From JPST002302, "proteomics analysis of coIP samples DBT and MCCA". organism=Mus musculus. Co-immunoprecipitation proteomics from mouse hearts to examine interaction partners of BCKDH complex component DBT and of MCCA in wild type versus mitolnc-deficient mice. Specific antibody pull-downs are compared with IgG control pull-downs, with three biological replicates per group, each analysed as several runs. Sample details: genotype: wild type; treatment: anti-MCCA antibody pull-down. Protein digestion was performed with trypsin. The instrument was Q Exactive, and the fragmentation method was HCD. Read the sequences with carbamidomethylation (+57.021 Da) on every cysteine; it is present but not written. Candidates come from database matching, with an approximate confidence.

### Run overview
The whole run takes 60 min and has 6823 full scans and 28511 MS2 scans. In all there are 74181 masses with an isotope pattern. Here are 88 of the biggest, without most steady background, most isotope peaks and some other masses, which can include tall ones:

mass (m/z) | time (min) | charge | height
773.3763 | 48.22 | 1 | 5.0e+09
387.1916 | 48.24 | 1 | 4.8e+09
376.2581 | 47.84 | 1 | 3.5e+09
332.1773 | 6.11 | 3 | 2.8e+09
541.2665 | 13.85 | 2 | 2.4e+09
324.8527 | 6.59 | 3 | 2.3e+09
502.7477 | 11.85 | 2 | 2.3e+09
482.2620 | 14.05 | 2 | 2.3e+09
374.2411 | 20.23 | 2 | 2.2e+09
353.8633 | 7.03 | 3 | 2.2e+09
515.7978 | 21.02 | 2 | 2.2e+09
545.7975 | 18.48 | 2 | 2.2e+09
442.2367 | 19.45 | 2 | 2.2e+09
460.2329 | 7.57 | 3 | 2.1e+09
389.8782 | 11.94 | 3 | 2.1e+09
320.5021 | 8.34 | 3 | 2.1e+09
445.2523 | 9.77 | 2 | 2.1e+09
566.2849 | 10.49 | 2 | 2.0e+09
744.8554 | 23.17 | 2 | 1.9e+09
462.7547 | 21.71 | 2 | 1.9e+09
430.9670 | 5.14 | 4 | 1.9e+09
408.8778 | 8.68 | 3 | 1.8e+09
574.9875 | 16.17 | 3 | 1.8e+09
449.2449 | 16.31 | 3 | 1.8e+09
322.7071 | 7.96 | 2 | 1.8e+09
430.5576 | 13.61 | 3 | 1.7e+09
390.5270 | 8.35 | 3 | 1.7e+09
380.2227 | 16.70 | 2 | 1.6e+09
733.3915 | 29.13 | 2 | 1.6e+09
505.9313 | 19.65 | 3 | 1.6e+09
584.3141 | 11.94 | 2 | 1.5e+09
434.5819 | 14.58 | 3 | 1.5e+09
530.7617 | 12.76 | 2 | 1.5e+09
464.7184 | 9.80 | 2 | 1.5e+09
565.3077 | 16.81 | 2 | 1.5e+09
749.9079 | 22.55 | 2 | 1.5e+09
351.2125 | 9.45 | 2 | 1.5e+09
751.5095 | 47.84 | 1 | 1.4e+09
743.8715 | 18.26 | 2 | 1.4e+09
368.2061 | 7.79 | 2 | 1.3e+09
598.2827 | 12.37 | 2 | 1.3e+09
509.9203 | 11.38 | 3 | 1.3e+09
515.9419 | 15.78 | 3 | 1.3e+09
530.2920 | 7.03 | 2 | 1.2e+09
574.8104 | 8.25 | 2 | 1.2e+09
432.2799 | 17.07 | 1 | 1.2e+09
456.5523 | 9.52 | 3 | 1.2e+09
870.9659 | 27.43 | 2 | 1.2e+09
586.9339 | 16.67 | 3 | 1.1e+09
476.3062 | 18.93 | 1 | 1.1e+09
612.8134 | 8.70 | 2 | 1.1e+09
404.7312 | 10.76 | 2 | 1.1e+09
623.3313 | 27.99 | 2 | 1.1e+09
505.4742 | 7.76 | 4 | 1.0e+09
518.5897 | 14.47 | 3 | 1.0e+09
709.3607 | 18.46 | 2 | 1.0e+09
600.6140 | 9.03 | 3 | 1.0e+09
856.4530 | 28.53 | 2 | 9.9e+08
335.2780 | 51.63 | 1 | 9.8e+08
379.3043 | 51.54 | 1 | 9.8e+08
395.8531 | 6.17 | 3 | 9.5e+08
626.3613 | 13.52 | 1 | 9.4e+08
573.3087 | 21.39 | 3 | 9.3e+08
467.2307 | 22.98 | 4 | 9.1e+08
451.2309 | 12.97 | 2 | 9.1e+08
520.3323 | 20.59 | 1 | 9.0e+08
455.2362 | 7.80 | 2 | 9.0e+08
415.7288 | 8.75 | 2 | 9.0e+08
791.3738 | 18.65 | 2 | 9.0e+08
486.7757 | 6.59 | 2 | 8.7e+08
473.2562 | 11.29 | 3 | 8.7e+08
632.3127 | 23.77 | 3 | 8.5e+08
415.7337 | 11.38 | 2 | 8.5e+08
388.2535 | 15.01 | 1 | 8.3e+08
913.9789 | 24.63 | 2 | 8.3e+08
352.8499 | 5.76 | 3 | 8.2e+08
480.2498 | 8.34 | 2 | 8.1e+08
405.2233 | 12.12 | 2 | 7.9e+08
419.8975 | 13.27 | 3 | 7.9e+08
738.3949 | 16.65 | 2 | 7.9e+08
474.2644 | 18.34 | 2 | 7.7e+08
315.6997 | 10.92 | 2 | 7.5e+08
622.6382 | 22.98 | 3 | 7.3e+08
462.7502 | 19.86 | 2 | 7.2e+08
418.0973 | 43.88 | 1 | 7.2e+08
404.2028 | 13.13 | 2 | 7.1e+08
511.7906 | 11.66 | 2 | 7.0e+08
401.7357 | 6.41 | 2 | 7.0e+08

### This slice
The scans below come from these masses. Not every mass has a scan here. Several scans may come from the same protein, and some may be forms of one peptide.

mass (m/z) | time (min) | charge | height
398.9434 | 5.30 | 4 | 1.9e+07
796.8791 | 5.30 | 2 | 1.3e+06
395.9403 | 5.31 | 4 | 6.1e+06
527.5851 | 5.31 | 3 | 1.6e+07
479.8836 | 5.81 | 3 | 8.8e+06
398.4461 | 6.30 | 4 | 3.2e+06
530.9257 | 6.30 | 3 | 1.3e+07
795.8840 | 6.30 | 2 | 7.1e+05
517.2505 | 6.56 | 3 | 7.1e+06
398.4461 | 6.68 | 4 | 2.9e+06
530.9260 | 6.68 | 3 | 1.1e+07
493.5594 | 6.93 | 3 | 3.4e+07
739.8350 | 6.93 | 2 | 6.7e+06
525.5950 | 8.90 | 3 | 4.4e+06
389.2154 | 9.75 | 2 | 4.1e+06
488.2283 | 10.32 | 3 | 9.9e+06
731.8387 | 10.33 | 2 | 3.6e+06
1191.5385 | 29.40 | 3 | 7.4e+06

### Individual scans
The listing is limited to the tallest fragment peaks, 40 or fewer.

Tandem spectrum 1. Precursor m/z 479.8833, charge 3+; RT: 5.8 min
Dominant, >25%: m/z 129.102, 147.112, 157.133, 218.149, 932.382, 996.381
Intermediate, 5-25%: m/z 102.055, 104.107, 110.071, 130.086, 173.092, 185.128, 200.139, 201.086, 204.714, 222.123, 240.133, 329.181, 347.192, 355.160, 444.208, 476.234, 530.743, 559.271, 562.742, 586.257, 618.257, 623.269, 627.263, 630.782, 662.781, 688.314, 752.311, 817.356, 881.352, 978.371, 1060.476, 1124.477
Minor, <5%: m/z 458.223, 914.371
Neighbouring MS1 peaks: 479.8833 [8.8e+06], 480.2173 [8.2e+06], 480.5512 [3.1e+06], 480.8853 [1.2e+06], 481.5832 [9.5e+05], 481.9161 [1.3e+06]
Fragment ions: imm E = 102.06, y1-H2O = 129.10, y1-NH3 = 130.09, y1 = 147.11, a2 = 157.13, int. AE-CO = 173.09, b2 = 185.13, y2-H2O = 200.14, int. AE = 201.09, y2 = 218.15, y3-H2O = 329.18, y3 = 347.19, int. AEKD = 444.21, y4-H2O = 458.22, y4 = 476.23, y9-CH4SO^2 = 530.74, y5-CH4SO = 559.27, y9^2 = 562.74, y10-H2O^2 = 618.26, y5 = 623.27, y10^2 = 627.26, y11-CH4SO^2 = 630.78, y11^2 = 662.78, y6-CH4SO = 688.31, y6 = 752.31, y7-CH4SO = 817.36, y7 = 881.35, y8-CH4SO = 932.38, y8-H2O = 978.37, y8 = 996.38, y9-CH4SO = 1060.48, y9 = 1124.48
Matches:
1. LAEKDEEM[Oxidation]EQ[Deamidated]AK (very high)

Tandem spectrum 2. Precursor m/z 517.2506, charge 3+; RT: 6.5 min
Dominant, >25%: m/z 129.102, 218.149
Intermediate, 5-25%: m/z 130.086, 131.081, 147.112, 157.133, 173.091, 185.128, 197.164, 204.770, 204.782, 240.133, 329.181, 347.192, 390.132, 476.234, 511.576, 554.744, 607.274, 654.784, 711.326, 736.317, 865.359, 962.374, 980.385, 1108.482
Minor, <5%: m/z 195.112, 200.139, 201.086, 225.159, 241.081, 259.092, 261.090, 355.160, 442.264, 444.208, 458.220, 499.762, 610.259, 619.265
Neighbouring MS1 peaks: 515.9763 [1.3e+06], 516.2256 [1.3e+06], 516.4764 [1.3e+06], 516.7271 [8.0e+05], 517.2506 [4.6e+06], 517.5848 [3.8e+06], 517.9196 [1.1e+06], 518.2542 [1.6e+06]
Against scan 1, the neutral mass is about 112.10 Da heavier. The peaks in common include that scan's y1, y2, y3 and y4. Moved by the same mass: scan 1's y8 to 1108.48 (y9 here).
Fragment ions: y1-H2O = 129.10, y1-NH3 = 130.09, y1 = 147.11, int. LA-CO = 157.13, int. AE-CO = 173.09, int. LA = 185.13, y2-H2O = 200.14, int. AE = 201.09, y2 = 218.15, b2-NH3 = 225.16, int. EE-H2O = 241.08, int. EE = 259.09, int. EM = 261.09, y3-H2O = 329.18, y3 = 347.19, int. EEM = 390.13, b4 = 442.26, int. AEKD = 444.21, y4-H2O = 458.22, y4 = 476.23, parent-NH3^3 = 511.58, y9^2 = 554.74, y5 = 607.27, y10-H2O^2 = 610.26, y10^2 = 619.27, y11^2 = 654.78, y12^2 = 711.33, y6 = 736.32, y7 = 865.36, y8-H2O = 962.37, y8 = 980.39, y9 = 1108.48
Matches:
1. KLAEKDEEMEQ[Deamidated]AK (very high)

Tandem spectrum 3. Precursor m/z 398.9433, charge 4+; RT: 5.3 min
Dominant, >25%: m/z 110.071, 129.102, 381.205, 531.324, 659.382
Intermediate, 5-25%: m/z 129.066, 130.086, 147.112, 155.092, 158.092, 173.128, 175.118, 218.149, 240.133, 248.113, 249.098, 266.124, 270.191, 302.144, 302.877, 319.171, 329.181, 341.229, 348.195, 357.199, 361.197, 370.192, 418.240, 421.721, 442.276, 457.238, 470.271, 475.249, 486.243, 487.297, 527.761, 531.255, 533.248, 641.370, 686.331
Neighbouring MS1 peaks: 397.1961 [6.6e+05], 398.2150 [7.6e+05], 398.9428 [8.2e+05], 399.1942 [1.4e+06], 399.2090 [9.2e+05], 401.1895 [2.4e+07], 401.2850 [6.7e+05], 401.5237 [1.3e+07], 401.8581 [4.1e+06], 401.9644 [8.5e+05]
Fragment ions: y1-H2O = 129.10, y1-NH3 = 130.09, y1 = 147.11, y2 = 218.15, y3-NH3 = 329.18, b6-H2O^2 = 348.20, b6^2 = 357.20, b7^2 = 421.72, y4-H2O = 457.24, y4 = 475.25, b8^2 = 486.24
Matches:
1. KLAEK[Formyl]DEEM[Oxidation]EQAK (very low)
2. [Formyl]-KLAEKDEEM[Oxidation]EQAK (very low)
3. K[Formyl]LAEKDEEM[Oxidation]EQAK (very low)

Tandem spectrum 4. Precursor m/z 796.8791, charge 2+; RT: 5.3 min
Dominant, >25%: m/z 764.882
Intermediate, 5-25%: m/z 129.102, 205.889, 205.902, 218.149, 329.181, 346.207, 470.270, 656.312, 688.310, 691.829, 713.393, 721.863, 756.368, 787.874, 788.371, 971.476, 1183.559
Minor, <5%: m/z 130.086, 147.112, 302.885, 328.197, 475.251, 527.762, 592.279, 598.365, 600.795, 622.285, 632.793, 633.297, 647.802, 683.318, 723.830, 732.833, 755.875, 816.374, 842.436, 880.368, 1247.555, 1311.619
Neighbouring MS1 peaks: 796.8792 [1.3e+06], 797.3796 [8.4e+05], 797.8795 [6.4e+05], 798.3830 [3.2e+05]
Compared with scan 2, this peptide measures about 43.01 Da heavier. Recurring here: scan 2's y1 and y2. Moved by the same mass, divided by the ion's charge: scan 2's y12^2 to 732.83.
Fragment ions: y1-H2O = 129.10, y1-NH3 = 130.09, y1 = 147.11, y2 = 218.15, y3-H2O = 328.20, y3-NH3 = 329.18, y3 = 346.21, y4 = 475.25, b5 = 598.37, y5 = 622.29, b11^2 = 688.31, b6 = 713.39, b12^2 = 723.83, y12^2 = 732.83, parent-CH4SO^2 = 764.88, parent-H2O^2 = 787.87, parent-NH3^2 = 788.37, y7-CH4SO = 816.37, b7 = 842.44, y7 = 880.37, b8 = 971.48, b10-CH4SO = 1183.56, b10 = 1247.56, b11-CH4SO = 1311.62
Matches:
1. KLAEK[Formyl]DEEM[Oxidation]EQAK (low)

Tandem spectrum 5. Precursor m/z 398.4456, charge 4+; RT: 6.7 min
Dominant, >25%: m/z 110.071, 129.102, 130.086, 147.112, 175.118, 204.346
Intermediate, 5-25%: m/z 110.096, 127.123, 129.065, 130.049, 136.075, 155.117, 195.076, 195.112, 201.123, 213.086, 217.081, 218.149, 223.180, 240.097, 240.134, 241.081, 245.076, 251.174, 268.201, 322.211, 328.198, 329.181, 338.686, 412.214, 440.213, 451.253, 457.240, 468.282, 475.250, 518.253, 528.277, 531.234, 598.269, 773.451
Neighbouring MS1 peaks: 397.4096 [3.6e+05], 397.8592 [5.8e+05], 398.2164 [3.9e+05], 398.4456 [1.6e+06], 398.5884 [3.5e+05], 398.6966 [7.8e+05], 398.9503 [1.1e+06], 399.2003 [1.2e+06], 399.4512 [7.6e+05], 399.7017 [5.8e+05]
Fragment ions: a1 = 127.12, y1-H2O = 129.10, y1-NH3 = 130.09, y1 = 147.11, b1 = 155.12, y2-NH3 = 201.12, y2 = 218.15, b2-NH3 = 251.17, b2 = 268.20, b3-NH3 = 322.21, y3-H2O = 328.20, y3-NH3 = 329.18, b7-NH3^2 = 412.21, b4-NH3 = 451.25, y4-H2O = 457.24, b4 = 468.28, y4 = 475.25
Matches:
1. [Delta:H(2)C(2)]-KLAEKDEEM[Oxidation]EQAK (high)

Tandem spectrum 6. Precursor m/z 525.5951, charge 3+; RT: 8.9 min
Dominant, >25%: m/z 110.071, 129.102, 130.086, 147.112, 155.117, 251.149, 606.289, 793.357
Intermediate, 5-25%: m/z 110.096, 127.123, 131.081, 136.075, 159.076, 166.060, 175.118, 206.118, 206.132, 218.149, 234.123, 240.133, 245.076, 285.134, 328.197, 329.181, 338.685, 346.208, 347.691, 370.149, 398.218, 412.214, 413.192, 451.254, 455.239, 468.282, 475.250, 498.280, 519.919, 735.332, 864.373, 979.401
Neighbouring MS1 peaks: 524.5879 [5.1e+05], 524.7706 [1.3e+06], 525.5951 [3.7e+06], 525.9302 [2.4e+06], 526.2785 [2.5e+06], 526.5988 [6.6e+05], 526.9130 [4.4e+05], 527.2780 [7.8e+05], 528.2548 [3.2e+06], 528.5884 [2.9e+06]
Compared with scan 5, this peptide measures about 15.99 Da lighter. Recurring here: scan 5's b1, b4, y1, y2 and y4.
Fragment ions: a1 = 127.12, y1-H2O = 129.10, y1-NH3 = 130.09, y1 = 147.11, b1 = 155.12, y2 = 218.15, int. DE = 245.08, y3-H2O = 328.20, y3-NH3 = 329.18, y3 = 346.21, b6-NH3^2 = 347.69, b7-NH3^2 = 412.21, b4-NH3 = 451.25, b4 = 468.28, y4 = 475.25, parent-NH3^3 = 519.92, y5 = 606.29, y6 = 735.33, y7 = 864.37, y8 = 979.40
Matches:
1. [Delta:H(2)C(2)]-KLAEKDEEMEQAK (high)

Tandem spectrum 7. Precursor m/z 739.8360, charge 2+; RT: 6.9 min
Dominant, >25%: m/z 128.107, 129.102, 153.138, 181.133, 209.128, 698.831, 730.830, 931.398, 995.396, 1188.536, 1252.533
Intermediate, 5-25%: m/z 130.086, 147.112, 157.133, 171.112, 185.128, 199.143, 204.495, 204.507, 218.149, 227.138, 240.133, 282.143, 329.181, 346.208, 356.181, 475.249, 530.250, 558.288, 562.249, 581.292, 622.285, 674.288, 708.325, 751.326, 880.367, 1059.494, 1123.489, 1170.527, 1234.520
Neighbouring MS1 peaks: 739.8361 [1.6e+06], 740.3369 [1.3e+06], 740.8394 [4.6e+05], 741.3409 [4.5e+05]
Against scan 5, this peptide measures about 112.10 Da lighter. Shared peaks include scan 5's y1, y2 and y4. Moved by the same mass: that scan's b4 to 356.18 (b3 here).
Fragment ions: a1 = 128.11, y1-H2O = 129.10, y1-NH3 = 130.09, y1 = 147.11, a2 = 199.14, b2-H2O = 209.13, y2 = 218.15, b2 = 227.14, y3-NH3 = 329.18, y3 = 346.21, b3 = 356.18, y4 = 475.25, y9-CH4SO^2 = 530.25, y5-CH4SO = 558.29, y9^2 = 562.25, b5-H2O = 581.29, y5 = 622.29, parent-H2O^2 = 730.83, y6 = 751.33, y7 = 880.37, y8-CH4SO = 931.40, y8 = 995.40, y9-CH4SO = 1059.49, y9 = 1123.49, y10-CH4SO = 1188.54, y10-H2O = 1234.52, y10 = 1252.53
Matches:
1. [Acetyl]-LAEKDEEM[Oxidation]EQAK (high)

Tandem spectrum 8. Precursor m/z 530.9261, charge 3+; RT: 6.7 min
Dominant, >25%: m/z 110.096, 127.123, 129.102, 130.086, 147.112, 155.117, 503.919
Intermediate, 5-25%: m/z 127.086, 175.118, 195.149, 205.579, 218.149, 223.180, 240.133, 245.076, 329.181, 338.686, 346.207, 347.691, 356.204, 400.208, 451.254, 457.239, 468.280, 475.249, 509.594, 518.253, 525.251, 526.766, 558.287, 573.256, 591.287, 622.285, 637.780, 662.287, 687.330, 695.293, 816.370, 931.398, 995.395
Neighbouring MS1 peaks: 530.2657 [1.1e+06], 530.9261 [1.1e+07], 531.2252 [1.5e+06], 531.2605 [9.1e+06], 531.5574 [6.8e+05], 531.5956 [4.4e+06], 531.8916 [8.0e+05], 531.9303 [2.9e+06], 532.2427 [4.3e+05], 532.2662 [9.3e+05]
The same neutral mass as scan 5, at another charge and at about the same time. Shared peaks include scan 5's b1, b4, y1, y2 and y4.
Fragment ions: a1 = 127.12, y1-H2O = 129.10, y1-NH3 = 130.09, y1 = 147.11, b1 = 155.12, y2 = 218.15, int. DE = 245.08, y3-NH3 = 329.18, y3 = 346.21, b6-NH3^2 = 347.69, b6^2 = 356.20, b4-NH3 = 451.25, y4-H2O = 457.24, b4 = 468.28, y4 = 475.25, parent-CH4SO^3 = 509.59, parent-NH3^3 = 525.25, y5-CH4SO = 558.29, y5 = 622.29, y11^2 = 662.29, y6-CH4SO = 687.33, y7-CH4SO = 816.37, y8-CH4SO = 931.40, y8 = 995.40
Matches:
1. [Delta:H(2)C(2)]-KLAEKDEEM[Oxidation]EQAK (high)

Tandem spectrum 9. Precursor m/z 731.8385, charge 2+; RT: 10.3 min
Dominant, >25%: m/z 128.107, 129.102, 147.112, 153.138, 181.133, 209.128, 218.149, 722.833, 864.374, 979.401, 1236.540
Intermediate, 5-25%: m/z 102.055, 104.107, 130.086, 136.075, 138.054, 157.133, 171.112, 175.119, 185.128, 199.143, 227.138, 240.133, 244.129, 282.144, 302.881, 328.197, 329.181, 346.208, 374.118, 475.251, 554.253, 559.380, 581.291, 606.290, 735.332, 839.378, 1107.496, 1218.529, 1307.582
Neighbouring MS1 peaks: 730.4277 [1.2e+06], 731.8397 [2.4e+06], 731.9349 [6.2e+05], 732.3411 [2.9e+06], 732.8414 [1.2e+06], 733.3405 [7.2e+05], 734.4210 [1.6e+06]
Against scan 7, the neutral mass is about 16.00 Da lighter. The peaks in common include scan 7's b2, y1, y2, y3 and y4. Shifted by that mass: scan 7's y5 to 606.29, y6 to 735.33, y7 to 864.37, y8 to 979.40, y9 to 1107.50.
Fragment ions: imm E = 102.06, a1 = 128.11, y1-H2O = 129.10, y1-NH3 = 130.09, y1 = 147.11, a2 = 199.14, b2-H2O = 209.13, y2 = 218.15, b2 = 227.14, int. KD = 244.13, y3-H2O = 328.20, y3-NH3 = 329.18, y3 = 346.21, int. DEE = 374.12, y4 = 475.25, y9^2 = 554.25, b5-H2O = 581.29, y5 = 606.29, parent-H2O^2 = 722.83, y6 = 735.33, b7-H2O = 839.38, y7 = 864.37, y8 = 979.40, y9 = 1107.50, y10-H2O = 1218.53, y10 = 1236.54, y11 = 1307.58
Matches:
1. [Acetyl]-LAEKDEEMEQAK (high)

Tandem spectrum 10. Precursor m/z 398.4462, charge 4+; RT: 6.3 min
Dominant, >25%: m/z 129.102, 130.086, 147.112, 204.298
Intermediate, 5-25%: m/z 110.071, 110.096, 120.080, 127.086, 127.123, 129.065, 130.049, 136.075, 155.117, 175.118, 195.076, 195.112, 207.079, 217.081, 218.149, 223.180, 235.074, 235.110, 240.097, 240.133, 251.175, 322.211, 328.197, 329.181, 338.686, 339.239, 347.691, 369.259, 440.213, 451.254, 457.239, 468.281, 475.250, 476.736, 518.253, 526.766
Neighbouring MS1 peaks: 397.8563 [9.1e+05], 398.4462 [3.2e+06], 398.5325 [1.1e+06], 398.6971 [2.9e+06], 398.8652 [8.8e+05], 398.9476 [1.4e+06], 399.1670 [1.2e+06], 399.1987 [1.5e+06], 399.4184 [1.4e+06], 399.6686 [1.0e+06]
Same neutral mass as scan 8, at another charge and at about the same time. The peaks in common include scan 8's b1, b4, y1, y2 and y4.
Fragment ions: a1 = 127.12, y1-H2O = 129.10, y1-NH3 = 130.09, y1 = 147.11, b1 = 155.12, y2 = 218.15, b2-NH3 = 251.18, b3-NH3 = 322.21, y3-H2O = 328.20, y3-NH3 = 329.18, b3 = 339.24, b6-NH3^2 = 347.69, b4-NH3 = 451.25, y4-H2O = 457.24, b4 = 468.28, y4 = 475.25, b8-NH3^2 = 476.74
Matches:
1. [Delta:H(2)C(2)]-KLAEKDEEM[Oxidation]EQAK (high)

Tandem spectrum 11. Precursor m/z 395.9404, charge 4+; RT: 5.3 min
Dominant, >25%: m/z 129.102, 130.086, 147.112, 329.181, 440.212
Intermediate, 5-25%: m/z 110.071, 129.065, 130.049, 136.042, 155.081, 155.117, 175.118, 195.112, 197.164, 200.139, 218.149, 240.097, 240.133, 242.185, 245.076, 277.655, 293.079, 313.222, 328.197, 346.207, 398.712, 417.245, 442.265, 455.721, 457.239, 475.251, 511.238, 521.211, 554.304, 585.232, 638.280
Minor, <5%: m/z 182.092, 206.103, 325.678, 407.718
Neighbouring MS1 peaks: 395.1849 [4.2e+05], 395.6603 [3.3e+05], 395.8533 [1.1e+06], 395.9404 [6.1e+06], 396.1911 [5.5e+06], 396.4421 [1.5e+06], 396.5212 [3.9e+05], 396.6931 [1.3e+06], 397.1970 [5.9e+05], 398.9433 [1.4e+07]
Relative to scan 6, this peptide measures about 5.97 Da heavier. Shared peaks include scan 6's y1, y2, y3 and y4.
Fragment ions: y1-H2O = 129.10, y1-NH3 = 130.09, y1 = 147.11, y2-H2O = 200.14, y2 = 218.15, b2 = 242.19, b3 = 313.22, y3-H2O = 328.20, y3-NH3 = 329.18, y3 = 346.21, b7-H2O^2 = 398.71, b7^2 = 407.72, b4 = 442.27, y4-H2O = 457.24, y4 = 475.25, y5 = 638.28
Matches:
1. KLAEKDEEM[Dioxidation]EQAK (high)

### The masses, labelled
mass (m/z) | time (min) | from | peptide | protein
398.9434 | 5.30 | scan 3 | KLAEK[Formyl]DEEM[Oxidation]EQAK (site uncertain) | Myh6 (or a close relative)
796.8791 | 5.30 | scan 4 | KLAEK[Formyl]DEEM[Oxidation]EQAK (uncertain) | Myh6 (or a close relative), if the peptide is right
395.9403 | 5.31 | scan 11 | KLAEKDEEM[Dioxidation]EQAK | Myh6 (or a close relative)
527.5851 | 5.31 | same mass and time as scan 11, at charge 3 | KLAEKDEEM[Dioxidation]EQAK | Myh6 (or a close relative)
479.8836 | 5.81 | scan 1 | LAEKDEEM[Oxidation]EQ[Deamidated]AK | Myh6 (or a close relative)
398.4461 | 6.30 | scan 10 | [Delta:H(2)C(2)]-KLAEKDEEM[Oxidation]EQAK | Myh6 (or a close relative)
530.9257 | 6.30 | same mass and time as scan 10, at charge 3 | [Delta:H(2)C(2)]-KLAEKDEEM[Oxidation]EQAK | Myh6 (or a close relative)
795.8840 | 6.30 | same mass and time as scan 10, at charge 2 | [Delta:H(2)C(2)]-KLAEKDEEM[Oxidation]EQAK | Myh6 (or a close relative)
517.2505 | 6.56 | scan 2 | KLAEKDEEMEQ[Deamidated]AK | Myh6 (or a close relative)
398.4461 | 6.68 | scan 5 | [Delta:H(2)C(2)]-KLAEKDEEM[Oxidation]EQAK | Myh6 (or a close relative)
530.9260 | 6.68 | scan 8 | [Delta:H(2)C(2)]-KLAEKDEEM[Oxidation]EQAK | Myh6 (or a close relative)
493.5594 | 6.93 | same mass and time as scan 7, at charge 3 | [Acetyl]-LAEKDEEM[Oxidation]EQAK | Myh6 (or a close relative)
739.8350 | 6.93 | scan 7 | [Acetyl]-LAEKDEEM[Oxidation]EQAK | Myh6 (or a close relative)
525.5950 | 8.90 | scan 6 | [Delta:H(2)C(2)]-KLAEKDEEMEQAK | Myh6 (or a close relative)
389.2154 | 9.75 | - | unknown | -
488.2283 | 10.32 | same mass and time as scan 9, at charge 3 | [Acetyl]-LAEKDEEMEQAK | Myh6 (or a close relative)
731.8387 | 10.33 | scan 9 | [Acetyl]-LAEKDEEMEQAK | Myh6 (or a close relative)
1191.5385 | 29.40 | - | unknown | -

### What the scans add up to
- Scans 1, 2, 3, 5, 6, 7, 8, 9, 10 and 11: 2 peptides of Myosin-6 (Myh6, Q02566). These scans cover residues 1577-1589 of its 1938 residues. Each could also come from a close relative. Scan 4 may belong here too.